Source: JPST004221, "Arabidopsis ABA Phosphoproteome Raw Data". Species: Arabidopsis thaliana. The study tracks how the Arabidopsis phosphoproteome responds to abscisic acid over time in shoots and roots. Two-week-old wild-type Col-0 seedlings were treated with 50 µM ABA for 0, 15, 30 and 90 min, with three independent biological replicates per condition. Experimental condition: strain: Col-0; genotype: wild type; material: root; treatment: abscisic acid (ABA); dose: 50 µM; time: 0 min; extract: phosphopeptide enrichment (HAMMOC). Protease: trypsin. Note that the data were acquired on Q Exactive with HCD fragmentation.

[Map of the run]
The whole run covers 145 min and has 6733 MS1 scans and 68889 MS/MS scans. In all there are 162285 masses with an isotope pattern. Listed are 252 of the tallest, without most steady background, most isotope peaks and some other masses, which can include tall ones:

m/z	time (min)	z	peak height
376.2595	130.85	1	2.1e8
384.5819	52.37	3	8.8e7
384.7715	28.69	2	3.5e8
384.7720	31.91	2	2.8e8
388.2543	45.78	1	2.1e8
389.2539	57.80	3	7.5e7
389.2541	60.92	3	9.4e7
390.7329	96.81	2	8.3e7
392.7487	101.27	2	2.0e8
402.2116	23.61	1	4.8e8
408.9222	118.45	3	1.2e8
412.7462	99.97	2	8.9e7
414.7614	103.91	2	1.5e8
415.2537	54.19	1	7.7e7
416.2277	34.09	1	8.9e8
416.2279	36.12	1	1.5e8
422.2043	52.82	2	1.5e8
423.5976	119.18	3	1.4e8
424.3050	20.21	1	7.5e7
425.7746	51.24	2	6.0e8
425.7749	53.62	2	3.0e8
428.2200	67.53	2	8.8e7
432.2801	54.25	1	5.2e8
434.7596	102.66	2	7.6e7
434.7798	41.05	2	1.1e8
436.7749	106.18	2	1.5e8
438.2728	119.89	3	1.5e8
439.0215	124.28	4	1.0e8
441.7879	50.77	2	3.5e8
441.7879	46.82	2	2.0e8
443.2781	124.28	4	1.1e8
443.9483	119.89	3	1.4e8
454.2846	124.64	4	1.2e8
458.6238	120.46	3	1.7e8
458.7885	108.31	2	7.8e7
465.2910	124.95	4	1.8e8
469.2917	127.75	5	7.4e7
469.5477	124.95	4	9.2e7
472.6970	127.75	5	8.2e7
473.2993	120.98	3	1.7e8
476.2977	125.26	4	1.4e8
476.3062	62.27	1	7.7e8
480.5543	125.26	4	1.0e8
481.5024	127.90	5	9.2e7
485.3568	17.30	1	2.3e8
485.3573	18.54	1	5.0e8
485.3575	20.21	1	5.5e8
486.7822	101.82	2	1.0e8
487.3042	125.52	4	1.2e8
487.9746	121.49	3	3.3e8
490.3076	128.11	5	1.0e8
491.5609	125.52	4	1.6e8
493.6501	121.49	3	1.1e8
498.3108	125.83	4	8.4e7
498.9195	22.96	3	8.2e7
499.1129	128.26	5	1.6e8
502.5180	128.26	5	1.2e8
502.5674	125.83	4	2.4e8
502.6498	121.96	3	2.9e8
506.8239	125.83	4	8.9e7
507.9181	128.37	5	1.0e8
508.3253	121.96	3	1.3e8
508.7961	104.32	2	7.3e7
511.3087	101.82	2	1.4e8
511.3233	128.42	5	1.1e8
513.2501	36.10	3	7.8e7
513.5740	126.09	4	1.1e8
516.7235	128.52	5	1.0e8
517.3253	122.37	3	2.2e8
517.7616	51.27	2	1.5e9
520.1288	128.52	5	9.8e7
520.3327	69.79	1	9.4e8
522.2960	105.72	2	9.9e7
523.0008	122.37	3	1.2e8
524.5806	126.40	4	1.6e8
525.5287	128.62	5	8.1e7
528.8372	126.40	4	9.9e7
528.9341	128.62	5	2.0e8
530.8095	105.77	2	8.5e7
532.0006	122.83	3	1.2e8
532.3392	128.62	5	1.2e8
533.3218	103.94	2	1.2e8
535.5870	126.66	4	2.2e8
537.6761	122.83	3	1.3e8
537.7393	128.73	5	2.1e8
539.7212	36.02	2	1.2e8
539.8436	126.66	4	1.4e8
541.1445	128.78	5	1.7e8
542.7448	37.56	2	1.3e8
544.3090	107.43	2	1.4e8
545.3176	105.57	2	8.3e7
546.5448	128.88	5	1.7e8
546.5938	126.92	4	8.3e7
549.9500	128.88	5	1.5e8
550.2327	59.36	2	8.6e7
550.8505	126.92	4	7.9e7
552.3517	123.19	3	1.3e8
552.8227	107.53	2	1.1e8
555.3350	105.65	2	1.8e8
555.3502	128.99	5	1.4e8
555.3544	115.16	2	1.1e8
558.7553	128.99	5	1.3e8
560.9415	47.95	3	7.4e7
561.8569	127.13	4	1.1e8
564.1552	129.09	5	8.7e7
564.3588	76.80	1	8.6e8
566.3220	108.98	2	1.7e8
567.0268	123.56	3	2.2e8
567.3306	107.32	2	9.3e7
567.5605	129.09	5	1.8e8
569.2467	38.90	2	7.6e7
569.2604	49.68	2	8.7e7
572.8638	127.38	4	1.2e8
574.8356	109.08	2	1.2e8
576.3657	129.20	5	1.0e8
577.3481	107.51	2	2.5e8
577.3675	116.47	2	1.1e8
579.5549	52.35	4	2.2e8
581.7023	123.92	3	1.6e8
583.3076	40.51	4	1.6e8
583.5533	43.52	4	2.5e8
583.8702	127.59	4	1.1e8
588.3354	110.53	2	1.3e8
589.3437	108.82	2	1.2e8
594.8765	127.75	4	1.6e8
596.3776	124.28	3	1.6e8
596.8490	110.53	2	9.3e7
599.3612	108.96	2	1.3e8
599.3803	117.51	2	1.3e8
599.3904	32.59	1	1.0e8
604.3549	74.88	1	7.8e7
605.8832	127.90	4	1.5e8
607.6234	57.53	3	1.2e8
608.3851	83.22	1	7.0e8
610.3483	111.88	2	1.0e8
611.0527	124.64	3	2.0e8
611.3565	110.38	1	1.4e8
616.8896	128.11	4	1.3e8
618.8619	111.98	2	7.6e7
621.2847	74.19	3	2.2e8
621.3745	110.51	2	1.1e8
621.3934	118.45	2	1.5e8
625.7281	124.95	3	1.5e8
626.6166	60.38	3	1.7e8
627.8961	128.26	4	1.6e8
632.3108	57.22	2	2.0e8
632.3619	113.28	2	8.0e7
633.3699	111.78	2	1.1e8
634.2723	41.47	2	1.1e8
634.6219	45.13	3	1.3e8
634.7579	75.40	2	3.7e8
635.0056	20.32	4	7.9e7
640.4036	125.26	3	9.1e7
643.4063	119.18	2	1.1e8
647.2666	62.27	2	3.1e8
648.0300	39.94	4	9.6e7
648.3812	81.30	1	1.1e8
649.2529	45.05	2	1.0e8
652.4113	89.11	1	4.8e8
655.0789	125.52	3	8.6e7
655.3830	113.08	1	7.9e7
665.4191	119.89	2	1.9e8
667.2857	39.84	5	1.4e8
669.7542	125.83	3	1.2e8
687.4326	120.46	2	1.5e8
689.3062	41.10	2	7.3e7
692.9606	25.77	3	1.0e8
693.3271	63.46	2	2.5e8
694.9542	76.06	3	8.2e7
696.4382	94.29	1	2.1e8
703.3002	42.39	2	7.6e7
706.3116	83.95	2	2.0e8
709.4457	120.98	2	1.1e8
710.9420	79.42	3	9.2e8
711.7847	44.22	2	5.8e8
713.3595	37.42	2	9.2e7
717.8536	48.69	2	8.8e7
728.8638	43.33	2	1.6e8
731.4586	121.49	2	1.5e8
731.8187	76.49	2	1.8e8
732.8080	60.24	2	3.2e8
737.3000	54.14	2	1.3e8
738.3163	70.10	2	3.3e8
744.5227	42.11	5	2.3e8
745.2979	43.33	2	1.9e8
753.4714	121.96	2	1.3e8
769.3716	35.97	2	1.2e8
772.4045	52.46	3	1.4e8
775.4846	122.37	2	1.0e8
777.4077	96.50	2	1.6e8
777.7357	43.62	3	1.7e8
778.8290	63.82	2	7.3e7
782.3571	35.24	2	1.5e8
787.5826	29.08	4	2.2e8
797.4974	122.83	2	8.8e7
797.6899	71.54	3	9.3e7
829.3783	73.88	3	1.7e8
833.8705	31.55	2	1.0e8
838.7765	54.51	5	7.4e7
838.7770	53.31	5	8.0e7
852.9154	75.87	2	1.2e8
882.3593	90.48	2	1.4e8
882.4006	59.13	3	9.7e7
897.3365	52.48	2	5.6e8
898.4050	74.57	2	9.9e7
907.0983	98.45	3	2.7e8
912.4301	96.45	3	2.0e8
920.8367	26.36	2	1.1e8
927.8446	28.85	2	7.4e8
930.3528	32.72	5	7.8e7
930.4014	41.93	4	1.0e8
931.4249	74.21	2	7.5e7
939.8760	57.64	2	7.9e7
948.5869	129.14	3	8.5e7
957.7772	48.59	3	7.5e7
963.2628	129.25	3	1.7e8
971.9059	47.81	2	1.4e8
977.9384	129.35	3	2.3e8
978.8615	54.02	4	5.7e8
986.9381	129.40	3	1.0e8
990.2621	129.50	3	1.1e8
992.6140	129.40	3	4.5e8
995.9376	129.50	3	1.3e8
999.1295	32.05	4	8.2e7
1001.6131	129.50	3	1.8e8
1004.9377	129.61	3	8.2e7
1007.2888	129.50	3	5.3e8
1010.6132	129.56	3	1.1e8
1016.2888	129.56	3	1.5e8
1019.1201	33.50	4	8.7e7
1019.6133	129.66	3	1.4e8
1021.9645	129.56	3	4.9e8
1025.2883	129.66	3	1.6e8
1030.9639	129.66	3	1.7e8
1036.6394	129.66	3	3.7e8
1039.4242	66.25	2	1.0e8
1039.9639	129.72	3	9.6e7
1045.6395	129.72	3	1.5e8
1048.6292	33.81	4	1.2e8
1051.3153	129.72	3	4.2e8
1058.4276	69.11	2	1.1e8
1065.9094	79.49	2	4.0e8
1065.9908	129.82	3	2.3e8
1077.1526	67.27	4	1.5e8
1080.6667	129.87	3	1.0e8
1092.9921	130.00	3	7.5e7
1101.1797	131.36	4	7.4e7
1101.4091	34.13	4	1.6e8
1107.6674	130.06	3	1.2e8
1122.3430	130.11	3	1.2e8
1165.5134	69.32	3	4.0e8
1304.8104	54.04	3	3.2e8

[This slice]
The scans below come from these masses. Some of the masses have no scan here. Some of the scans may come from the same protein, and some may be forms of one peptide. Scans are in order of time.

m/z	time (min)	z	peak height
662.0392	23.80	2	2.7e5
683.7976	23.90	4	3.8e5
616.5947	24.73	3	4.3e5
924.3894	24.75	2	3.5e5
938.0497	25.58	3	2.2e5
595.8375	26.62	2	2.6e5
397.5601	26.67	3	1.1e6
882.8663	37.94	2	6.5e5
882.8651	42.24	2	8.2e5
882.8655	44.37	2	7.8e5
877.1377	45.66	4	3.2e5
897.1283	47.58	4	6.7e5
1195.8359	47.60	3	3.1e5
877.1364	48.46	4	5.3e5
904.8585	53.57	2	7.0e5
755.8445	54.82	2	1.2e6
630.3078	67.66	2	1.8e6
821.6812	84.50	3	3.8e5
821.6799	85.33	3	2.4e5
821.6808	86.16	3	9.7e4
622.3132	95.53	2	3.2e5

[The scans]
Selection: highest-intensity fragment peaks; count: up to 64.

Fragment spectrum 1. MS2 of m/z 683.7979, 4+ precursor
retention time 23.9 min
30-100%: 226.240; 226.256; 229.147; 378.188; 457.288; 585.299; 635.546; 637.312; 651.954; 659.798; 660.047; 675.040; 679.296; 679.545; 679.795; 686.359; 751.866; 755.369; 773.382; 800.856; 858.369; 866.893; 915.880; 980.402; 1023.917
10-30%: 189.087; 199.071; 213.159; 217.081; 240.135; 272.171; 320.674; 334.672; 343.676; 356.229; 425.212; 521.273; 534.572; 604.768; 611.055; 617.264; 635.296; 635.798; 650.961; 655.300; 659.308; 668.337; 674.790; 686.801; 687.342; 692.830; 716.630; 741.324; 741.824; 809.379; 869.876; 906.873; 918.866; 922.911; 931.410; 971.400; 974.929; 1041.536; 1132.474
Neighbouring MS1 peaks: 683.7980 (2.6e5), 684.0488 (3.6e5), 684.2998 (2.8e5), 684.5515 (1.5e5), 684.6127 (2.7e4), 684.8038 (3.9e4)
Peak annotations: 272.17 -> y2 | 457.29 -> y4 | 229.15 -> y4 2+ | 687.34 -> y6 | 1041.54 -> y9 | 521.27 -> y9 2+ | 604.77 -> y10 2+ | 800.86 -> y13 2+ | 858.37 -> y14 2+ | 915.88 -> y15 2+ | 980.40 -> y16 2+ | 1023.92 -> y17 2+ | 716.63 -> y18 3+ | 356.23 -> b3 | 585.30 -> b5 | 343.68 -> b6 2+ | 773.38 -> b7 | 1132.47 -> b10 | 617.26 -> b11 2+ | 637.31 -> y11-H3PO4 2+ | 741.32 -> y12-H2O 2+ | 741.82 -> y12-NH3 2+ | 751.87 -> y13-H3PO4 2+ | 809.38 -> y14-H3PO4 2+ | 866.89 -> y15-H3PO4 2+ | 906.87 -> y15-H2O 2+ | 931.41 -> y16-H3PO4 2+ | 971.40 -> y16-H2O 2+ | 974.93 -> y17-H3PO4 2+ | 240.14 -> b2-NH3 | 668.34 -> b6-H2O | 334.67 -> b6-H2O 2+ | 755.37 -> b7-H2O | 378.19 -> b7-H2O 2+ | 659.31 -> prec-H3PO4 4+ | 679.30 -> prec-H2O 4+ | 679.55 -> prec-NH3 4+ | 189.09 -> int TS | 199.07 -> int DT-H2O | 217.08 -> int DT | 679.80 -> prec-NH3 4+ isotope
First choice: KQVNDTSEDDTQYS[+79.9663]PKEDDGKPR
Confidence: 99%
Source protein: a variant or close relative of Protein WVD2-like 6 (WDL6, Q0WSZ8)

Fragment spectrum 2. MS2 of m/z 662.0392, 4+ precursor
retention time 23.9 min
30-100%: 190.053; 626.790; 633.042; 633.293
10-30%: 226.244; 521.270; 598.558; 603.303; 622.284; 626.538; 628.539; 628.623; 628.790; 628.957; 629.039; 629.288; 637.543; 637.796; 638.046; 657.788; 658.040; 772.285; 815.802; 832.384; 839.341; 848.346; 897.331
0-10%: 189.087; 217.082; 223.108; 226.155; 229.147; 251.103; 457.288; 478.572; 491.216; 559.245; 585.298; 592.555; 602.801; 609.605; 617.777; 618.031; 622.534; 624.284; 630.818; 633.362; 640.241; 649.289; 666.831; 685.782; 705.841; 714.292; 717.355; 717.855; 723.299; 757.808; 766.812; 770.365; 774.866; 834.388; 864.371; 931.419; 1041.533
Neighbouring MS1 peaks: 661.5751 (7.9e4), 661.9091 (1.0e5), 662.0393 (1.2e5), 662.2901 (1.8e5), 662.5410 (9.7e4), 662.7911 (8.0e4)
Peak annotations: 457.29 -> y4 | 229.15 -> y4 2+ | 1041.53 -> y9 | 521.27 -> y9 2+ | 602.80 -> y10 2+ | 666.83 -> y11 2+ | 717.36 -> y12 2+ | 478.57 -> y12 3+ | 774.87 -> y13 2+ | 832.38 -> y14 2+ | 585.30 -> b5 | 931.42 -> y16-H3PO4 2+ | 637.54 -> prec-H3PO4 4+ | 657.79 -> prec-NH3 4+ | 603.30 -> y10 2+ isotope | 637.80 -> prec-H3PO4 4+ isotope | 638.05 -> prec-H3PO4 4+ 2nd isotope | 658.04 -> prec-NH3 4+ isotope | 717.86 -> y12 2+ isotope
First choice: KQVNDTS[+79.9663]EDDTQYPKEDDGKPR
Confidence: 70%
Runners-up: KQVNDT[+79.9663]SEDDTQYPKEDDGKPR 15%
Source protein: Protein WVD2-like 6 (WDL6, Q0WSZ8)

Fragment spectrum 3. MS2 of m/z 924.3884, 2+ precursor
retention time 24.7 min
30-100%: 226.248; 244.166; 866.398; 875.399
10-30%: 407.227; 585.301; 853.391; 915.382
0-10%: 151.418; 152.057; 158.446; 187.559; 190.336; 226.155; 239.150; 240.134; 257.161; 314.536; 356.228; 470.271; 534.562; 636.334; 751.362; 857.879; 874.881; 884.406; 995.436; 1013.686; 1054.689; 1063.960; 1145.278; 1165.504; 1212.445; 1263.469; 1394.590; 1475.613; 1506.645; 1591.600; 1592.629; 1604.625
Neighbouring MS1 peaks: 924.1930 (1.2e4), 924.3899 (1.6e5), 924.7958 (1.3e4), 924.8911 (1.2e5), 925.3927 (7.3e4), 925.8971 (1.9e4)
Peak annotations: 244.17 -> y2 | 407.23 -> y3 | 636.33 -> y5 | 751.36 -> y6 | 866.40 -> y7 | 995.44 -> y8 | 1263.47 -> y10 | 1591.60 -> y13 | 257.16 -> b2 | 356.23 -> b3 | 470.27 -> b4 | 585.30 -> b5 | 1212.45 -> b10 | 1604.63 -> b13 | 226.16 -> y2-H2O | 1165.50 -> y10-H3PO4 | 1394.59 -> y12-H3PO4 | 239.15 -> b2-H2O | 240.13 -> b2-NH3 | 884.41 -> b8-H3PO4 | 1506.65 -> b13-H3PO4 | 875.40 -> prec-H3PO4 2+ | 915.38 -> prec-H2O 2+
First choice: KQVNDTS[+79.9663]EDDTQYPK
Confidence: 50%
Runners-up: KQVNDT[+79.9663]SEDDTQYPK 45%
Source protein: Protein WVD2-like 6 (WDL6, Q0WSZ8)

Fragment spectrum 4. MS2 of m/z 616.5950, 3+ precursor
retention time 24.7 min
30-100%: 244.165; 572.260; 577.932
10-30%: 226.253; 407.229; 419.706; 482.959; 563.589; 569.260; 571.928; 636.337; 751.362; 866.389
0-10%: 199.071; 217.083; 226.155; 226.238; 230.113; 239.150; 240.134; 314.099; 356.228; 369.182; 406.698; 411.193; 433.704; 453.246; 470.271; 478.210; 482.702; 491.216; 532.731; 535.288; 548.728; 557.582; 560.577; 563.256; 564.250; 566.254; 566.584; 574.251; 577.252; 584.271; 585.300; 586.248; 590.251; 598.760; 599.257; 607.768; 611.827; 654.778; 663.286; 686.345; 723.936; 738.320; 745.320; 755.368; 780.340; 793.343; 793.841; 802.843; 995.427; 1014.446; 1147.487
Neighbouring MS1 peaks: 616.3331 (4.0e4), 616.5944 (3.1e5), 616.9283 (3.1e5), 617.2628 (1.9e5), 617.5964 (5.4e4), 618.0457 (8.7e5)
Peak annotations: 244.17 -> y2 | 407.23 -> y3 | 535.29 -> y4 | 636.34 -> y5 | 751.36 -> y6 | 866.39 -> y7 | 433.70 -> y7 2+ | 995.43 -> y8 | 356.23 -> b3 | 470.27 -> b4 | 585.30 -> b5 | 686.35 -> b6 | 226.16 -> y2-H2O | 532.73 -> y9-H3PO4 2+ | 239.15 -> b2-H2O | 240.13 -> b2-NH3 | 453.25 -> b4-NH3 | 755.37 -> b7-H3PO4
First choice: KQVNDTS[+79.9663]EDDTQYPK
Confidence: 98%
Source protein: Protein WVD2-like 6 (WDL6, Q0WSZ8)

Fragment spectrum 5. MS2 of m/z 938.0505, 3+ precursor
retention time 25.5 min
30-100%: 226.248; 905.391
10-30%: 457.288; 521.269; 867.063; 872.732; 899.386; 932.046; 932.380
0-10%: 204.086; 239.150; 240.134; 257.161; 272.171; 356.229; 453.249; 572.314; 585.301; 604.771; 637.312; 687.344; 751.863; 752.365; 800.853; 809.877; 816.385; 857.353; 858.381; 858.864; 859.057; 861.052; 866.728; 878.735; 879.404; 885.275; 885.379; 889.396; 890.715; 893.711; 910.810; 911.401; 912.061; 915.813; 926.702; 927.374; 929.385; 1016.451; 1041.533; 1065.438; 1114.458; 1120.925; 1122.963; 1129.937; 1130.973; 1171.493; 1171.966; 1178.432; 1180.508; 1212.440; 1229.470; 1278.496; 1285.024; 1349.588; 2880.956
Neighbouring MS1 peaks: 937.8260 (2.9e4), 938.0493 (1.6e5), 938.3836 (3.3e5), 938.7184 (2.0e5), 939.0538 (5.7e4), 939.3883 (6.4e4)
Compared with scan 1, the neutral mass is about 79.97 Da heavier. Recurring here: scan 1's b5, y2, y4, y6, y9, y9 2+, y10 2+ and y13 2+. Moved by the same mass: that scan's b10 to 1212.44.
Peak annotations: 272.17 -> y2 | 457.29 -> y4 | 572.31 -> y5 | 687.34 -> y6 | 816.39 -> y7 | 1041.53 -> y9 | 521.27 -> y9 2+ | 604.77 -> y10 2+ | 800.85 -> y13 2+ | 1278.50 -> y21 2+ | 257.16 -> b2 | 356.23 -> b3 | 585.30 -> b5 | 1212.44 -> b10 | 1120.93 -> b18 2+ | 1178.43 -> b19 2+ | 637.31 -> y11-H3PO4 2+ | 751.86 -> y13-H3PO4 2+ | 1065.44 -> y18-H3PO4 2+ | 1122.96 -> y19-H3PO4 2+ | 239.15 -> b2-H2O | 240.13 -> b2-NH3 | 453.25 -> b4-NH3 | 1114.46 -> b10-H3PO4 | 905.39 -> prec-H3PO4 3+ | 932.05 -> prec-H2O 3+ | 932.38 -> prec-NH3 3+ | 752.37 -> y13-H3PO4 2+ isotope
First choice: KQVNDTS[+79.9663]EDDTQYS[+79.9663]PKEDDGKPR
Confidence: 65%
Runners-up: KQVNDT[+79.9663]SEDDTQYS[+79.9663]PKEDDGKPR 35%
Source protein: a variant or close relative of Protein WVD2-like 6 (WDL6, Q0WSZ8)

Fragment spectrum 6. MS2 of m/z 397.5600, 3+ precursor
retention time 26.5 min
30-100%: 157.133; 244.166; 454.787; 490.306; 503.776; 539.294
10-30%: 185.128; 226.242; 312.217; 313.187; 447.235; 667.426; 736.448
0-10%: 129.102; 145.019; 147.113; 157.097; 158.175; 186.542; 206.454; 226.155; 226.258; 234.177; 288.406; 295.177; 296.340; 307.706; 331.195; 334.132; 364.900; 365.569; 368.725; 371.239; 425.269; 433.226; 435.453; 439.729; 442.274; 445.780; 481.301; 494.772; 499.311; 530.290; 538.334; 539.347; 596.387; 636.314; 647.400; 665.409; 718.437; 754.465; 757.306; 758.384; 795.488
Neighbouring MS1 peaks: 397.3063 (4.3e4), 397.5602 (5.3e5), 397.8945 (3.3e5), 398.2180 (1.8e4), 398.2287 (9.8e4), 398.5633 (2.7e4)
Peak annotations: 147.11 -> y1 | 244.17 -> y2 | 636.31 -> y5 | 447.24 -> y7 2+ | 503.78 -> y8 2+ | 539.29 -> y9 2+ | 185.13 -> b2 | 129.10 -> y1-H2O | 226.16 -> y2-H2O | 313.19 -> y3-H3PO4 | 157.10 -> y3-H3PO4 2+ | 795.49 -> y7-H3PO4 | 454.79 -> y8-H3PO4 2+ | 494.77 -> y8-H2O 2+ | 490.31 -> y9-H3PO4 2+ | 530.29 -> y9-H2O 2+ | 538.33 -> b5-NH3 | 425.27 -> b8-H3PO4 2+ | 157.13 -> a2 | 364.90 -> prec-H3PO4 3+ | 371.24 -> int ITR | 442.27 -> int AITR
First choice: IAITRPKS[+79.9663]PK
Confidence: 98%
Source protein: Protein WVD2-like 6 (WDL6, Q0WSZ8)

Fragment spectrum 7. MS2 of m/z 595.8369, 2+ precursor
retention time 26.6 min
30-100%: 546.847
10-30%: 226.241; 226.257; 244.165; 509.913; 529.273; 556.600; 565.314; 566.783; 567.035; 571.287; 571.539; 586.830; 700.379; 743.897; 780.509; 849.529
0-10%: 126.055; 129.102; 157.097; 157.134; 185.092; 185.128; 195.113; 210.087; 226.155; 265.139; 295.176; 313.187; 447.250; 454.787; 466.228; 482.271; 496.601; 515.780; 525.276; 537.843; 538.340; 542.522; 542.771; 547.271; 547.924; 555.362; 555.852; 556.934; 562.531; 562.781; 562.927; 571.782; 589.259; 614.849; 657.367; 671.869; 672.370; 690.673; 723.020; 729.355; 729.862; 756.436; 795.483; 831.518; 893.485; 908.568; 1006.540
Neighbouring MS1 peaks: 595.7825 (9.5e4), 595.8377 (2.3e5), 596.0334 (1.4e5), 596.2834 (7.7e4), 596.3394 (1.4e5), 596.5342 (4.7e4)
Peak annotations: 244.17 -> y2 | 1006.54 -> y8 | 185.13 -> b2 | 555.36 -> b5 | 780.51 -> b7 | 129.10 -> y1-H2O | 226.16 -> y2-H2O | 313.19 -> y3-H3PO4 | 795.48 -> y7-H3PO4 | 908.57 -> y8-H3PO4 | 454.79 -> y8-H3PO4 2+ | 849.53 -> b8-H3PO4 | 157.13 -> a2 | 546.85 -> prec-H3PO4 2+ | 586.83 -> prec-H2O 2+
First choice: IAITRPKS[+79.9663]PK
Confidence: 99%
Source protein: Protein WVD2-like 6 (WDL6, Q0WSZ8)

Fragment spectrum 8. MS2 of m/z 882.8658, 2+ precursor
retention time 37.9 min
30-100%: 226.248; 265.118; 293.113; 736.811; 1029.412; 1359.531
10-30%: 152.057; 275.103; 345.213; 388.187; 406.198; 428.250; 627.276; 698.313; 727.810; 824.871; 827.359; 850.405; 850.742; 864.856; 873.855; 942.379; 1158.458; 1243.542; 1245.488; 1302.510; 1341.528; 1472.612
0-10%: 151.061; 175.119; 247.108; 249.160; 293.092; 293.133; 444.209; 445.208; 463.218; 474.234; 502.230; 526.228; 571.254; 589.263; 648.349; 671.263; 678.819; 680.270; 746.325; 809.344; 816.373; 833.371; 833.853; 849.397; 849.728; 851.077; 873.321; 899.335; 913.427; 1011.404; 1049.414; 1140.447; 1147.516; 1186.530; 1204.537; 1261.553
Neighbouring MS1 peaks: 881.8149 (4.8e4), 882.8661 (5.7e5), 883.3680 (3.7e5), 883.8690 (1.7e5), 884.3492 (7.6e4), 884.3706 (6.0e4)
Peak annotations: 345.21 -> y3 | 526.23 -> y4 | 627.28 -> y5 | 698.31 -> y6 | 827.36 -> y7 | 942.38 -> y8 | 1029.41 -> y9 | 1158.46 -> y10 | 1245.49 -> y11 | 1302.51 -> y12 | 1359.53 -> y13 | 680.27 -> y13 2+ | 1472.61 -> y14 | 736.81 -> y14 2+ | 293.11 -> b2 | 406.20 -> b3 | 463.22 -> b4 | 428.25 -> y4-H3PO4 | 809.34 -> y7-H2O | 1011.40 -> y9-H2O | 1140.45 -> y10-H2O | 1147.52 -> y11-H3PO4 | 1204.54 -> y12-H3PO4 | 1261.55 -> y13-H3PO4 | 1341.53 -> y13-H2O | 671.26 -> y13-H2O 2+ | 727.81 -> y14-H2O 2+ | 275.10 -> b2-H2O | 388.19 -> b3-H2O | 445.21 -> b4-H2O | 502.23 -> b5-H2O | 589.26 -> b6-H2O | 1049.41 -> b10-H2O | 265.12 -> a2 | 873.86 -> prec-H2O 2+
First choice: EYLGGSESDEATT[+79.9663]PTK
Confidence: 95%
Source protein: At1g21000/F9H16_1 (At1g21000, Q93V70)

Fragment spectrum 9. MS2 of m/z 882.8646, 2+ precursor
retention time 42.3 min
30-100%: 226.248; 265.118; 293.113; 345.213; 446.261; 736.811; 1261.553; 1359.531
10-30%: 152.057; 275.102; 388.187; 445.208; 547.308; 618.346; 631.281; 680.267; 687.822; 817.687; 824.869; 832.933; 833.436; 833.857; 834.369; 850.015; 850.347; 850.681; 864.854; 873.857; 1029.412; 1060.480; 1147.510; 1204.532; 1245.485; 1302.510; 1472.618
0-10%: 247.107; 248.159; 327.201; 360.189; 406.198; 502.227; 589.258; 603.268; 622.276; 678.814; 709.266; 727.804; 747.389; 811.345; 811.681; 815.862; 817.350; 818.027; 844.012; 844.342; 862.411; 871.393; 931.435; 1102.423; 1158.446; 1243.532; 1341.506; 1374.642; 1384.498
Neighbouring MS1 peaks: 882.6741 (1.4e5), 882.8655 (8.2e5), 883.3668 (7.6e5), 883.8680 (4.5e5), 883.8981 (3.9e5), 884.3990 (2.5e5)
Same precursor as scan 8, but 4 min later. A modification may sit on another residue here, which would move the fragments between the two sites. Recurring here: that scan's y9, y10, y11, y12, y13, y13 2+, y14 and y14 2+.
Peak annotations: 248.16 -> y2 | 345.21 -> y3 | 446.26 -> y4 | 547.31 -> y5 | 618.35 -> y6 | 747.39 -> y7 | 862.41 -> y8 | 1029.41 -> y9 | 1158.45 -> y10 | 1245.49 -> y11 | 1302.51 -> y12 | 1359.53 -> y13 | 680.27 -> y13 2+ | 1472.62 -> y14 | 736.81 -> y14 2+ | 293.11 -> b2 | 406.20 -> b3 | 327.20 -> y3-H2O | 931.44 -> y9-H3PO4 | 1060.48 -> y10-H3PO4 | 1147.51 -> y11-H3PO4 | 1204.53 -> y12-H3PO4 | 1261.55 -> y13-H3PO4 | 631.28 -> y13-H3PO4 2+ | 1374.64 -> y14-H3PO4 | 687.82 -> y14-H3PO4 2+ | 727.80 -> y14-H2O 2+ | 275.10 -> b2-H2O | 388.19 -> b3-H2O | 445.21 -> b4-H2O | 502.23 -> b5-H2O | 589.26 -> b6-H2O | 265.12 -> a2 | 873.86 -> prec-H2O 2+
First choice: EYLGGSES[+79.9663]DEATTPTK
Confidence: 99%
Source protein: At1g21000/F9H16_1 (At1g21000, Q93V70)

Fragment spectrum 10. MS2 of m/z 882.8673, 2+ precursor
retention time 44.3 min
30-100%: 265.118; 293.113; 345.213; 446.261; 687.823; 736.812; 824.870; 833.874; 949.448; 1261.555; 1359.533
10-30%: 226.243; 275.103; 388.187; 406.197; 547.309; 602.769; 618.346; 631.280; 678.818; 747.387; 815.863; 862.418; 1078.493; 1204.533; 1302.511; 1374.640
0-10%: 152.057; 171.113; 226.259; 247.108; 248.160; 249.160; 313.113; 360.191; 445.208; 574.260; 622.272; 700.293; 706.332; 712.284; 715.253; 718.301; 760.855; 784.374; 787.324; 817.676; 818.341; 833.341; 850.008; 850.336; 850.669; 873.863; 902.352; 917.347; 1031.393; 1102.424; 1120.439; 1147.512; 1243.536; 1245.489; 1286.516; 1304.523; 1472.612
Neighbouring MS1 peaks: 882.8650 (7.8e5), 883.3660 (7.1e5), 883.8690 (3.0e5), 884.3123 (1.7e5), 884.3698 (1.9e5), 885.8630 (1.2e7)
The same precursor as scan 8, but 6 min later. A modification may sit on another residue here, which would move the fragments between the two sites. Shared peaks include scan 8's b2, b3, y3, y11, y12, y13, y14 and y14 2+.
Peak annotations: 248.16 -> y2 | 345.21 -> y3 | 446.26 -> y4 | 547.31 -> y5 | 618.35 -> y6 | 747.39 -> y7 | 862.42 -> y8 | 949.45 -> y9 | 1078.49 -> y10 | 1245.49 -> y11 | 1302.51 -> y12 | 1359.53 -> y13 | 1472.61 -> y14 | 736.81 -> y14 2+ | 818.34 -> y15 2+ | 293.11 -> b2 | 406.20 -> b3 | 1147.51 -> y11-H3PO4 | 574.26 -> y11-H3PO4 2+ | 1204.53 -> y12-H3PO4 | 602.77 -> y12-H3PO4 2+ | 1261.56 -> y13-H3PO4 | 631.28 -> y13-H3PO4 2+ | 1374.64 -> y14-H3PO4 | 687.82 -> y14-H3PO4 2+ | 275.10 -> b2-H2O | 388.19 -> b3-H2O | 445.21 -> b4-H2O | 718.30 -> b7-H3PO4 | 1120.44 -> b11-H3PO4 | 265.12 -> a2 | 833.87 -> prec-H3PO4 2+ | 873.86 -> prec-H2O 2+ | 171.11 -> int LG
First choice: EYLGGS[+79.9663]ESDEATTPTK
Confidence: 99%
Source protein: At1g21000/F9H16_1 (At1g21000, Q93V70)

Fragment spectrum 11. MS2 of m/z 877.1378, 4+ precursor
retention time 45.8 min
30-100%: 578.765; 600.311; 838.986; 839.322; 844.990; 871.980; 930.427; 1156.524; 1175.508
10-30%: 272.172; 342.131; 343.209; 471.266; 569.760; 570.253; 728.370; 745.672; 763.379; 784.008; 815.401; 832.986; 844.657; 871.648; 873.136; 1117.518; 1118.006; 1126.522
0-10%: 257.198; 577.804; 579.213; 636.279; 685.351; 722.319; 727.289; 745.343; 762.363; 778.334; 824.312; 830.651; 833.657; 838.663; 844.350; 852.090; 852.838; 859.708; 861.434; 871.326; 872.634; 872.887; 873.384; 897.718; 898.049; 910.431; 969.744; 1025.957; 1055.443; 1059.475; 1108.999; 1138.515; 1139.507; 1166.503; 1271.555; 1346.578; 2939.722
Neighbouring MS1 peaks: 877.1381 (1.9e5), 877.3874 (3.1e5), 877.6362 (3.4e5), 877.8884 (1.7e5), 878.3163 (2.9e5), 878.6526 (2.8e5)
Peak annotations: 272.17 -> y2 | 343.21 -> y3 | 471.27 -> y4 | 600.31 -> y5 | 728.37 -> y6 | 815.40 -> y7 | 930.43 -> y8 | 1059.48 -> y9 | 1156.52 -> y10 | 578.77 -> y10 2+ | 1271.56 -> y11 | 636.28 -> y11 2+ | 257.20 -> b2 | 577.80 -> b10 2+ | 685.35 -> b12 2+ | 910.43 -> b16 2+ | 1118.01 -> b20 2+ | 745.67 -> b20 3+ | 1175.51 -> b21 2+ | 784.01 -> b21 3+ | 897.72 -> b24 3+ | 1138.52 -> y10-H2O | 1139.51 -> y10-NH3 | 569.76 -> y10-H2O 2+ | 570.25 -> y10-NH3 2+ | 763.38 -> b14-H3PO4 2+ | 861.43 -> b16-H3PO4 2+ | 1109.00 -> b20-H2O 2+ | 1126.52 -> b21-H3PO4 2+ | 1166.50 -> b21-H2O 2+ | 872.63 -> prec-H2O 4+ | 872.89 -> prec-NH3 4+ | 342.13 -> int DPE | 873.14 -> prec-NH3 4+ isotope | 873.38 -> prec-NH3 4+ 2nd isotope | 898.05 -> b24 3+ isotope
First choice: KKPDKDVDDLSQSS[+79.9663]PVDDNADPEDSQEQAPR
Confidence: 75%
Runners-up: KKPDKDVDDLSQS[+79.9663]SPVDDNADPEDSQEQAPR 20%
Source protein: Protein WVD2-like 6 (WDL6, Q0WSZ8)

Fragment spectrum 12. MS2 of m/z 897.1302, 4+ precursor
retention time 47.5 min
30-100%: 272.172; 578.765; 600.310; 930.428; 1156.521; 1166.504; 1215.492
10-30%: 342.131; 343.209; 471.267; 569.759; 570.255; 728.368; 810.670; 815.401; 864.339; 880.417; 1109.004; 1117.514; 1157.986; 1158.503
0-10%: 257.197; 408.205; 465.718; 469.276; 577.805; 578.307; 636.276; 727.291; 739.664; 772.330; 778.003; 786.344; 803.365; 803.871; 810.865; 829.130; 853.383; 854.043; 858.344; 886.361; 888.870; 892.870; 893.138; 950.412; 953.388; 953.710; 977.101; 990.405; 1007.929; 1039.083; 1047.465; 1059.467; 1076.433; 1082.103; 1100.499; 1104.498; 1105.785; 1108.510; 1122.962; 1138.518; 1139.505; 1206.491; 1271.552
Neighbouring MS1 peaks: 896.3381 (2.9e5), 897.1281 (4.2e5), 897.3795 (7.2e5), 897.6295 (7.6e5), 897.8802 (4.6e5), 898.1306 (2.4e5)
Peak annotations: 272.17 -> y2 | 343.21 -> y3 | 471.27 -> y4 | 600.31 -> y5 | 728.37 -> y6 | 815.40 -> y7 | 408.21 -> y7 2+ | 930.43 -> y8 | 465.72 -> y8 2+ | 1059.47 -> y9 | 1156.52 -> y10 | 578.77 -> y10 2+ | 1271.55 -> y11 | 636.28 -> y11 2+ | 257.20 -> b2 | 469.28 -> b4 | 577.81 -> b10 2+ | 950.41 -> b16 2+ | 1007.93 -> b17 2+ | 1157.99 -> b20 2+ | 772.33 -> b20 3+ | 1215.49 -> b21 2+ | 810.67 -> b21 3+ | 953.39 -> b25 3+ | 1039.08 -> b27 3+ | 1138.52 -> y10-H2O | 1139.51 -> y10-NH3 | 569.76 -> y10-H2O 2+ | 570.26 -> y10-NH3 2+ | 803.37 -> b14-H3PO4 2+ | 1166.50 -> b21-H3PO4 2+ | 1206.49 -> b21-H2O 2+ | 892.87 -> prec-NH3 4+ | 342.13 -> int DPE | 578.31 -> b10 2+ isotope | 803.87 -> b14-H3PO4 2+ isotope
First choice: KKPDKDVDDLS[+79.9663]QSS[+79.9663]PVDDNADPEDSQEQAPR
Confidence: 45%
Runners-up: KKPDKDVDDLSQS[+79.9663]S[+79.9663]PVDDNADPEDSQEQAPR 40%; KKPDKDVDDLS[+79.9663]QS[+79.9663]SPVDDNADPEDSQEQAPR 10%
Source protein: Protein WVD2-like 6 (WDL6, Q0WSZ8)

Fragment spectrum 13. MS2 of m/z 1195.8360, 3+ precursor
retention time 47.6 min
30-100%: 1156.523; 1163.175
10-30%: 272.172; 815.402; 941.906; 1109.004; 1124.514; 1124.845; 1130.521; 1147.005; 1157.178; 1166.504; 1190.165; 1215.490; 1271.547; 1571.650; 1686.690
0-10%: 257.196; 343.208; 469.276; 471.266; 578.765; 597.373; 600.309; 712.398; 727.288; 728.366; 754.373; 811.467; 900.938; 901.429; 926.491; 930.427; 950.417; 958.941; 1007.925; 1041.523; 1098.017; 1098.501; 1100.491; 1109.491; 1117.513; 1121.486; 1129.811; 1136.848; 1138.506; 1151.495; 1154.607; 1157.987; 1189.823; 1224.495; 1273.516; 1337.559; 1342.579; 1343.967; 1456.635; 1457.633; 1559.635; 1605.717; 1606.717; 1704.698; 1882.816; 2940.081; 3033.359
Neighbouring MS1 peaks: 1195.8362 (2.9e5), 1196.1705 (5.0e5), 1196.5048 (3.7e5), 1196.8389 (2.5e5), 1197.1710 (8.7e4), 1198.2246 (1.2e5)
Peak annotations: 272.17 -> y2 | 343.21 -> y3 | 471.27 -> y4 | 600.31 -> y5 | 728.37 -> y6 | 815.40 -> y7 | 930.43 -> y8 | 1156.52 -> y10 | 578.77 -> y10 2+ | 1271.55 -> y11 | 1342.58 -> y12 | 1456.64 -> y13 | 1571.65 -> y14 | 1686.69 -> y15 | 1882.82 -> y17 | 941.91 -> y17 2+ | 257.20 -> b2 | 469.28 -> b4 | 597.37 -> b5 | 712.40 -> b6 | 811.47 -> b7 | 926.49 -> b8 | 1041.52 -> b9 | 1154.61 -> b10 | 950.42 -> b16 2+ | 1007.93 -> b17 2+ | 1157.99 -> b20 2+ | 1215.49 -> b21 2+ | 1138.51 -> y10-H2O | 1605.72 -> b14-H3PO4 | 901.43 -> b16-H3PO4 2+ | 958.94 -> b17-H3PO4 2+ | 1109.00 -> b20-H3PO4 2+ | 1166.50 -> b21-H3PO4 2+ | 1163.18 -> prec-H3PO4 3+ | 1189.82 -> prec-H2O 3+ | 1190.17 -> prec-NH3 3+ | 1457.63 -> y13 isotope | 1606.72 -> b14-H3PO4 isotope
First choice: KKPDKDVDDLS[+79.9663]QSS[+79.9663]PVDDNADPEDSQEQAPR
Confidence: 50%
Runners-up: KKPDKDVDDLSQS[+79.9663]S[+79.9663]PVDDNADPEDSQEQAPR 45%; KKPDKDVDDLS[+79.9663]QS[+79.9663]SPVDDNADPEDSQEQAPR 5%
Source protein: Protein WVD2-like 6 (WDL6, Q0WSZ8)

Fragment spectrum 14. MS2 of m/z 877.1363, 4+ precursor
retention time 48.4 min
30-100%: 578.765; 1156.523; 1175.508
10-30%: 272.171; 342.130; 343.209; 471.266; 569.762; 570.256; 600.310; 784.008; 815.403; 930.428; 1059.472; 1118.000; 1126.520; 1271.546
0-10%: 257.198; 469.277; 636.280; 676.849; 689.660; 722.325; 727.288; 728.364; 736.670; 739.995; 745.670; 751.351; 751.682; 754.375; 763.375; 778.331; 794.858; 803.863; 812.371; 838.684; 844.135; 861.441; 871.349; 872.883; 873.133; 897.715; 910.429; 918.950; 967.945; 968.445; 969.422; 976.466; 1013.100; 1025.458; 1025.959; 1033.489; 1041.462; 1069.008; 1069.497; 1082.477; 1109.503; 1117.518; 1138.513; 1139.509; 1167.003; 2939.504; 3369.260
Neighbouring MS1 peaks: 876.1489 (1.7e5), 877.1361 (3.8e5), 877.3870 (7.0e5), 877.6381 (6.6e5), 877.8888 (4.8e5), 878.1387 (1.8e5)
Peak annotations: 272.17 -> y2 | 343.21 -> y3 | 471.27 -> y4 | 600.31 -> y5 | 728.36 -> y6 | 815.40 -> y7 | 930.43 -> y8 | 1059.47 -> y9 | 1156.52 -> y10 | 578.77 -> y10 2+ | 1271.55 -> y11 | 636.28 -> y11 2+ | 1013.10 -> y27 3+ | 257.20 -> b2 | 469.28 -> b4 | 812.37 -> b14 2+ | 910.43 -> b16 2+ | 967.95 -> b17 2+ | 1025.46 -> b18 2+ | 1082.48 -> b19 2+ | 1118.00 -> b20 2+ | 745.67 -> b20 3+ | 1175.51 -> b21 2+ | 784.01 -> b21 3+ | 897.72 -> b24 3+ | 969.42 -> b26 3+ | 1041.46 -> y9-H2O | 1138.51 -> y10-H2O | 1139.51 -> y10-NH3 | 569.76 -> y10-H2O 2+ | 570.26 -> y10-NH3 2+ | 763.38 -> b14-H3PO4 2+ | 803.86 -> b14-NH3 2+ | 861.44 -> b16-H3PO4 2+ | 918.95 -> b17-H3PO4 2+ | 976.47 -> b18-H3PO4 2+ | 1033.49 -> b19-H3PO4 2+ | 1069.01 -> b20-H3PO4 2+ | 1126.52 -> b21-H3PO4 2+ | 1167.00 -> b21-NH3 2+ | 872.88 -> prec-NH3 4+ | 342.13 -> int DPE | 873.13 -> prec-NH3 4+ isotope | 968.45 -> b17 2+ isotope | 1025.96 -> b18 2+ isotope
First choice: KKPDKDVDDLSQSS[+79.9663]PVDDNADPEDSQEQAPR
Confidence: 55%
Runners-up: KKPDKDVDDLS[+79.9663]QSSPVDDNADPEDSQEQAPR 30%; KKPDKDVDDLSQS[+79.9663]SPVDDNADPEDSQEQAPR 15%
Source protein: Protein WVD2-like 6 (WDL6, Q0WSZ8)

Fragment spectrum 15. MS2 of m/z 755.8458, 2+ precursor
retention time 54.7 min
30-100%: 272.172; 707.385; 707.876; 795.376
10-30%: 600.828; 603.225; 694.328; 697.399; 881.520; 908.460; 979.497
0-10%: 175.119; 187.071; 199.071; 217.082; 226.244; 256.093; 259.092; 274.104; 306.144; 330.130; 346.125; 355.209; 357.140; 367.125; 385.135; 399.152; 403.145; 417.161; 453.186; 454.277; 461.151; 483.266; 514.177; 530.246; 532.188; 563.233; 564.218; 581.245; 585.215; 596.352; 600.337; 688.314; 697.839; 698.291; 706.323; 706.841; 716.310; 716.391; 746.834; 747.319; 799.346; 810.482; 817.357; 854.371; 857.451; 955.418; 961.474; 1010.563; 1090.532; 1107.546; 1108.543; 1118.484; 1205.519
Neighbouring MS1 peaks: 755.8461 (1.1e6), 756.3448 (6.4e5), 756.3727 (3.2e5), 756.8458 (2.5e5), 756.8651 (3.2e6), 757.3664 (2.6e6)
Peak annotations: 175.12 -> y1 | 272.17 -> y2 | 453.19 -> y3 | 581.25 -> y4 | 694.33 -> y5 | 795.38 -> y6 | 908.46 -> y7 | 979.50 -> y8 | 1108.54 -> y9 | 187.07 -> b2 | 274.10 -> b3 | 403.15 -> b4 | 532.19 -> b5 | 603.23 -> b6 | 716.31 -> b7 | 817.36 -> b8 | 355.21 -> y3-H3PO4 | 483.27 -> y4-H3PO4 | 563.23 -> y4-H2O | 564.22 -> y4-NH3 | 596.35 -> y5-H3PO4 | 697.40 -> y6-H3PO4 | 810.48 -> y7-H3PO4 | 881.52 -> y8-H3PO4 | 1010.56 -> y9-H3PO4 | 1090.53 -> y9-H2O | 256.09 -> b3-H2O | 385.14 -> b4-H2O | 514.18 -> b5-H2O | 585.22 -> b6-H2O | 799.35 -> b8-H2O | 688.31 -> a7 | 746.83 -> prec-H2O 2+ | 199.07 -> int SE-H2O | 217.08 -> int SE | 259.09 -> int EE | 330.13 -> int EEA | 346.13 -> int SEE | 417.16 -> int SEEA | 461.15 -> int DSEE
First choice: ADSEEAITIQT[+79.9663]PR
Confidence: 99%
Source protein: Protein WVD2-like 6 (WDL6, Q0WSZ8)

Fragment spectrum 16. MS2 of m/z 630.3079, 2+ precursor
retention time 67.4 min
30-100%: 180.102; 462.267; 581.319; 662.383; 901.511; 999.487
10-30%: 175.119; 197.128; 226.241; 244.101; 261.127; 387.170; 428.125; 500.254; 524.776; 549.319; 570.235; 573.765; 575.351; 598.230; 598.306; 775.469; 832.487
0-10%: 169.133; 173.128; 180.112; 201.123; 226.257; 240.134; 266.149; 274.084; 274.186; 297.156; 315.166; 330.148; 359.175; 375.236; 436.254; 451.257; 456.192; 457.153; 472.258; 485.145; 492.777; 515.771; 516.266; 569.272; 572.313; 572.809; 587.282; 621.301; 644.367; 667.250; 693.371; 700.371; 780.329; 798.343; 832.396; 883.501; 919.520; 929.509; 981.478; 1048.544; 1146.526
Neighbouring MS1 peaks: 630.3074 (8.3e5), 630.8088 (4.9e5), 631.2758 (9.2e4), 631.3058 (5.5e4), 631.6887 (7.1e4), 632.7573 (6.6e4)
Peak annotations: 175.12 -> y1 | 274.19 -> y2 | 375.24 -> y3 | 462.27 -> y4 | 575.35 -> y5 | 662.38 -> y6 | 775.47 -> y7 | 832.49 -> y8 | 999.49 -> y9 | 1146.53 -> y10 | 573.77 -> y10 2+ | 261.13 -> b2 | 428.13 -> b3 | 485.15 -> b4 | 598.23 -> b5 | 798.34 -> b7 | 644.37 -> y6-H2O | 901.51 -> y9-H3PO4 | 981.48 -> y9-H2O | 451.26 -> y9-H3PO4 2+ | 1048.54 -> y10-H3PO4 | 524.78 -> y10-H3PO4 2+ | 197.13 -> b2-CH4SO | 330.15 -> b3-H3PO4 | 387.17 -> b4-H3PO4 | 587.28 -> b6-H3PO4 | 667.25 -> b6-H2O | 700.37 -> b7-H3PO4 | 780.33 -> b7-H2O | 457.15 -> a4 | 570.24 -> a5 | 581.32 -> prec-H3PO4 2+ | 598.31 -> prec-CH4SO 2+ | 621.30 -> prec-H2O 2+ | 173.13 -> int LS-CO | 201.12 -> int LS
First choice: LM[+15.9949]S[+79.9663]GLSISTVR
Confidence: 99%
Source protein: At1g21000/F9H16_1 (At1g21000, Q93V70)

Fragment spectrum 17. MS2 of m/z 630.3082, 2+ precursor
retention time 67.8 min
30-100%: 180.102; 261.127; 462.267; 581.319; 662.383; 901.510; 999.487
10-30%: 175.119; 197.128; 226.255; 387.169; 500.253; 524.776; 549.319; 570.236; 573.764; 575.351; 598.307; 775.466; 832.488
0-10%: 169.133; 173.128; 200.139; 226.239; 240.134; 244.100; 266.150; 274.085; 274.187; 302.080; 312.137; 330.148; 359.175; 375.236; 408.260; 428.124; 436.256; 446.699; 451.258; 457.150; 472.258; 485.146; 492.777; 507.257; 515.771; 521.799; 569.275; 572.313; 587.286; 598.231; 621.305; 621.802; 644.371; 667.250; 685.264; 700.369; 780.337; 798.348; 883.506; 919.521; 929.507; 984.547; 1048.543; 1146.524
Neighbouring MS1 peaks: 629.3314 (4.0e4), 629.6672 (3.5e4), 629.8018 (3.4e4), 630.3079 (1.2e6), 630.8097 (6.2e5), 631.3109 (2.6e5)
Same precursor as scan 16 and at about the same time. Shared peaks include scan 16's y4, y5, y6, y7, y8, y9, y10 and y10 2+.
Peak annotations: 175.12 -> y1 | 274.19 -> y2 | 375.24 -> y3 | 462.27 -> y4 | 575.35 -> y5 | 662.38 -> y6 | 775.47 -> y7 | 832.49 -> y8 | 999.49 -> y9 | 1146.52 -> y10 | 573.76 -> y10 2+ | 261.13 -> b2 | 428.12 -> b3 | 485.15 -> b4 | 598.23 -> b5 | 685.26 -> b6 | 798.35 -> b7 | 644.37 -> y6-H2O | 901.51 -> y9-H3PO4 | 451.26 -> y9-H3PO4 2+ | 1048.54 -> y10-H3PO4 | 524.78 -> y10-H3PO4 2+ | 197.13 -> b2-CH4SO | 330.15 -> b3-H3PO4 | 387.17 -> b4-H3PO4 | 587.29 -> b6-H3PO4 | 667.25 -> b6-H2O | 700.37 -> b7-H3PO4 | 780.34 -> b7-H2O | 457.15 -> a4 | 570.24 -> a5 | 581.32 -> prec-H3PO4 2+ | 598.31 -> prec-CH4SO 2+ | 621.31 -> prec-H2O 2+ | 621.80 -> prec-H2O 2+ isotope
First choice: LM[+15.9949]S[+79.9663]GLSISTVR
Confidence: 99%
Source protein: At1g21000/F9H16_1 (At1g21000, Q93V70)

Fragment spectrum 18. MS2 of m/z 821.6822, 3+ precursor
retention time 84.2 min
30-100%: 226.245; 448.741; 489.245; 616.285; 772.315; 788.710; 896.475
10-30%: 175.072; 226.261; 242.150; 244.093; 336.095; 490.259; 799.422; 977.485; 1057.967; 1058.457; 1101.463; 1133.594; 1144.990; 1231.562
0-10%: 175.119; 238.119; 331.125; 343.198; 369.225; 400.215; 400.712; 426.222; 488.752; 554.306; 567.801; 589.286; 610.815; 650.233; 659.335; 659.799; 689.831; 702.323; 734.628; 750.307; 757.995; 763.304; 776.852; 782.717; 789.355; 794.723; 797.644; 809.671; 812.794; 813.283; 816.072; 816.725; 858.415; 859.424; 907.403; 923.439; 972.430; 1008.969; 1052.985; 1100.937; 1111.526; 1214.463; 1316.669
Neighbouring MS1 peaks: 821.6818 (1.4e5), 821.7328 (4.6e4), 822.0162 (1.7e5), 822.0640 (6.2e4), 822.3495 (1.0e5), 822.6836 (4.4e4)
Peak annotations: 175.12 -> y1 | 426.22 -> y3 | 589.29 -> y4 | 799.42 -> y6 | 400.22 -> y6 2+ | 896.48 -> y7 | 448.74 -> y7 2+ | 1231.56 -> y10 | 616.29 -> y10 2+ | 659.80 -> y11 2+ | 776.85 -> y13 2+ | 907.40 -> y16 2+ | 1101.46 -> y20 2+ | 1144.99 -> y21 2+ | 175.07 -> b2 | 650.23 -> b7 | 490.26 -> y8-H3PO4 2+ | 1133.59 -> y10-H3PO4 | 610.82 -> y11-H3PO4 2+ | 858.42 -> y16-H3PO4 2+ | 1008.97 -> y19-H3PO4 2+ | 244.09 -> b3-H2O | 331.13 -> b4-H2O | 1214.46 -> b13-H2O | 336.10 -> int PGT[+79.9663]
First choice: SSSSGDEGGFSFSPGT[+79.9663]PPIYNHR
Confidence: 99%
Source protein: At1g21000/F9H16_1 (At1g21000, Q93V70)

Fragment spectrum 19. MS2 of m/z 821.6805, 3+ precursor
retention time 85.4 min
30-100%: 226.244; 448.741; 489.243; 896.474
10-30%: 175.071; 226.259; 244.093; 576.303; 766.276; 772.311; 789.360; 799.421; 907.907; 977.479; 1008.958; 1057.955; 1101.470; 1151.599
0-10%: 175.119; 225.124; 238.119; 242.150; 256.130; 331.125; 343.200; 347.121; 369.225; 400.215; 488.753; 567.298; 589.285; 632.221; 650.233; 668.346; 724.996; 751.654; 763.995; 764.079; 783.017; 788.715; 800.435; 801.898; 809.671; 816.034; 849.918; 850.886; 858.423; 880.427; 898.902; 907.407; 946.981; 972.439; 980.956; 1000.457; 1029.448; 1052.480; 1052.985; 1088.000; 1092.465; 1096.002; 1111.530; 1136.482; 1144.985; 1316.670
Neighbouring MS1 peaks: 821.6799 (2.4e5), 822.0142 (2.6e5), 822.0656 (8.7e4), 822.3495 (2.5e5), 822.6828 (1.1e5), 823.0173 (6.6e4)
Same precursor as scan 18. A modification may sit on another residue here, which would move the fragments between the two sites. The peaks in common include that scan's y4, y6, y6 2+, y7, y7 2+, y16 2+, y20 2+ and y21 2+.
Peak annotations: 175.12 -> y1 | 589.29 -> y4 | 799.42 -> y6 | 400.22 -> y6 2+ | 896.47 -> y7 | 448.74 -> y7 2+ | 1151.60 -> y10 | 576.30 -> y10 2+ | 907.41 -> y16 2+ | 1029.45 -> y18 2+ | 1057.96 -> y19 2+ | 1101.47 -> y20 2+ | 1144.99 -> y21 2+ | 175.07 -> b2 | 650.23 -> b7 | 567.30 -> y10-H2O 2+ | 858.42 -> y16-H3PO4 2+ | 898.90 -> y16-NH3 2+ | 1008.96 -> y19-H3PO4 2+ | 1052.48 -> y20-H3PO4 2+ | 1092.47 -> y20-H2O 2+ | 1096.00 -> y21-H3PO4 2+ | 1136.48 -> y21-NH3 2+ | 244.09 -> b3-H2O | 331.13 -> b4-H2O | 632.22 -> b7-H2O | 238.12 -> int PGT-H2O | 256.13 -> int PGT | 347.12 -> int SSGD | 907.91 -> y16 2+ isotope | 1052.99 -> y20-H3PO4 2+ isotope
First choice: SSSSGDEGGFSFS[+79.9663]PGTPPIYNHR
Confidence: 80%
Runners-up: SSSSGDEGGFS[+79.9663]FSPGTPPIYNHR 10%
Source protein: At1g21000/F9H16_1 (At1g21000, Q93V70)

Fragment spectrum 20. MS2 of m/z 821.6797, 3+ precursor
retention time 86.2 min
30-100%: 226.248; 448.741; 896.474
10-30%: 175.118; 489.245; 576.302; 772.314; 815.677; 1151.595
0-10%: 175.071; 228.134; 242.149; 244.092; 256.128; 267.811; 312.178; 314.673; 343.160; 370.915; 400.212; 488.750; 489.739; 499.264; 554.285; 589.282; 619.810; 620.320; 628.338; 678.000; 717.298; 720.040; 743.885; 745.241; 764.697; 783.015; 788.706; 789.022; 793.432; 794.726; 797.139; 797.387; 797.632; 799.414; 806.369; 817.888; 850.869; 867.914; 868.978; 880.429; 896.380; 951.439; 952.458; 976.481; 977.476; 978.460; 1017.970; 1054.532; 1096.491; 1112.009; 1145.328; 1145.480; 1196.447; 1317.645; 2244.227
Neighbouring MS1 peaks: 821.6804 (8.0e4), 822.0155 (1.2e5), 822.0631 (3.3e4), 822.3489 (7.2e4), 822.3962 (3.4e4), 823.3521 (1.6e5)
Peak annotations: 175.12 -> y1 | 312.18 -> y2 | 589.28 -> y4 | 799.41 -> y6 | 400.21 -> y6 2+ | 896.47 -> y7 | 448.74 -> y7 2+ | 499.26 -> y8 2+ | 1054.53 -> y9 | 1151.60 -> y10 | 576.30 -> y10 2+ | 619.81 -> y11 2+ | 1017.97 -> y19 2+ | 175.07 -> b2 | 244.09 -> b3-H3PO4 | 789.02 -> prec-H3PO4 3+ | 815.68 -> prec-H2O 3+ | 256.13 -> int PGT | 343.16 -> int SPGT
First choice: SSS[+79.9663]SGDEGGFSFSPGTPPIYNHR
Confidence: 45%
Runners-up: SSSS[+79.9663]GDEGGFSFSPGTPPIYNHR 30%; S[+79.9663]SSSGDEGGFSFSPGTPPIYNHR 5%; SSSSGDEGGFS[+79.9663]FSPGTPPIYNHR 5%
Source protein: At1g21000/F9H16_1 (At1g21000, Q93V70)

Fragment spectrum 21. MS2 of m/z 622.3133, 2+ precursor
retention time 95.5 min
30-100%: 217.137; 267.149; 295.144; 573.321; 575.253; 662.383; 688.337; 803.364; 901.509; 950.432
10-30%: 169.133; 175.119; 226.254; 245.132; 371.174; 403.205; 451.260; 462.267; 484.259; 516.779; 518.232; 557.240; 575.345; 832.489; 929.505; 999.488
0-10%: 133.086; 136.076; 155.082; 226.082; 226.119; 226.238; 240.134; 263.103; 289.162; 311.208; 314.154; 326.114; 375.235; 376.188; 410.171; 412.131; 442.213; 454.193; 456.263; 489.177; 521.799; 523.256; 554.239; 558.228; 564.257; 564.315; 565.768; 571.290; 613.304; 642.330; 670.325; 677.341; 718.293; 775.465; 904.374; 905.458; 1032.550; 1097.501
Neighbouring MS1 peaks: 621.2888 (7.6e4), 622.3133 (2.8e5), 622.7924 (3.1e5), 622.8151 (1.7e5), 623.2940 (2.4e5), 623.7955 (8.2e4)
Compared with scan 16, this peptide measures about 15.99 Da lighter. The peaks in common include that scan's y1, y3, y4, y6, y7, y8 and y9. Moved by the same mass, divided by the ion's charge: scan 16's b2 to 245.13, b3 to 412.13, y10 2+ to 565.77.
Peak annotations: 175.12 -> y1 | 375.24 -> y3 | 462.27 -> y4 | 662.38 -> y6 | 775.47 -> y7 | 832.49 -> y8 | 999.49 -> y9 | 565.77 -> y10 2+ | 245.13 -> b2 | 412.13 -> b3 | 901.51 -> y9-H3PO4 | 451.26 -> y9-H3PO4 2+ | 1032.55 -> y10-H3PO4 | 516.78 -> y10-H3PO4 2+ | 314.15 -> b3-H3PO4 | 371.17 -> b4-H3PO4 | 484.26 -> b5-H3PO4 | 571.29 -> b6-H3PO4 | 217.14 -> a2 | 573.32 -> prec-H3PO4 2+ | 613.30 -> prec-H2O 2+
First choice: LMS[+79.9663]GLSISTVR
Confidence: 90%
Source protein: At1g21000/F9H16_1 (At1g21000, Q93V70)

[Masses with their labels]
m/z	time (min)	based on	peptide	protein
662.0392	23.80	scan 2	KQVNDTS[+79.9663]EDDTQYPKEDDGKPR (site uncertain)	WDL6
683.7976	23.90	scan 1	KQVNDTSEDDTQYS[+79.9663]PKEDDGKPR	a variant or close relative of WDL6
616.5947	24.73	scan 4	KQVNDTS[+79.9663]EDDTQYPK	WDL6
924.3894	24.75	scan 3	KQVNDTS[+79.9663]EDDTQYPK (site uncertain)	WDL6
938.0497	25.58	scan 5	KQVNDTS[+79.9663]EDDTQYS[+79.9663]PKEDDGKPR (site uncertain)	a variant or close relative of WDL6
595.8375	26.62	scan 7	IAITRPKS[+79.9663]PK	WDL6
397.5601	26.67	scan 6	IAITRPKS[+79.9663]PK	WDL6
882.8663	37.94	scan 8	EYLGGSESDEATT[+79.9663]PTK	At1g21000/F9H16_1 (Q93V70)
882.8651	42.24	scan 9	EYLGGSES[+79.9663]DEATTPTK	At1g21000/F9H16_1 (Q93V70)
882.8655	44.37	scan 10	EYLGGS[+79.9663]ESDEATTPTK	At1g21000/F9H16_1 (Q93V70)
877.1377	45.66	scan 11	KKPDKDVDDLSQSS[+79.9663]PVDDNADPEDSQEQAPR (site uncertain)	WDL6
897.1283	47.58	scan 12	KKPDKDVDDLS[+79.9663]QSS[+79.9663]PVDDNADPEDSQEQAPR (site uncertain)	WDL6
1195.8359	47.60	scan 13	KKPDKDVDDLS[+79.9663]QSS[+79.9663]PVDDNADPEDSQEQAPR (site uncertain)	WDL6
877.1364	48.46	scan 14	KKPDKDVDDLSQSS[+79.9663]PVDDNADPEDSQEQAPR (site uncertain)	WDL6
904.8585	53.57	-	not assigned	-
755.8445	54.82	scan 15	ADSEEAITIQT[+79.9663]PR	WDL6
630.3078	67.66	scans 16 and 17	LM[+15.9949]S[+79.9663]GLSISTVR	At1g21000/F9H16_1 (Q93V70)
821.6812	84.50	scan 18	SSSSGDEGGFSFSPGT[+79.9663]PPIYNHR	At1g21000/F9H16_1 (Q93V70)
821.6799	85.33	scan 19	SSSSGDEGGFSFS[+79.9663]PGTPPIYNHR (site uncertain)	At1g21000/F9H16_1 (Q93V70)
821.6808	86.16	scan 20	SSS[+79.9663]SGDEGGFSFSPGTPPIYNHR (site uncertain)	At1g21000/F9H16_1 (Q93V70)
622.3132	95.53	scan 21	LMS[+79.9663]GLSISTVR	At1g21000/F9H16_1 (Q93V70)

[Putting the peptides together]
- Scans 1, 2, 3, 4, 5, 6, 7, 11, 12, 13, 14 and 15: 6 peptides of Protein WVD2-like 6 (WDL6, Q0WSZ8) or of its close relatives.
- Scans 8, 9, 10, 16, 17, 18, 19, 20 and 21: 3 peptides of At1g21000/F9H16_1 (At1g21000, Q93V70). These scans cover residues 163-178, 188-198 and 210-232 of its 246 residues.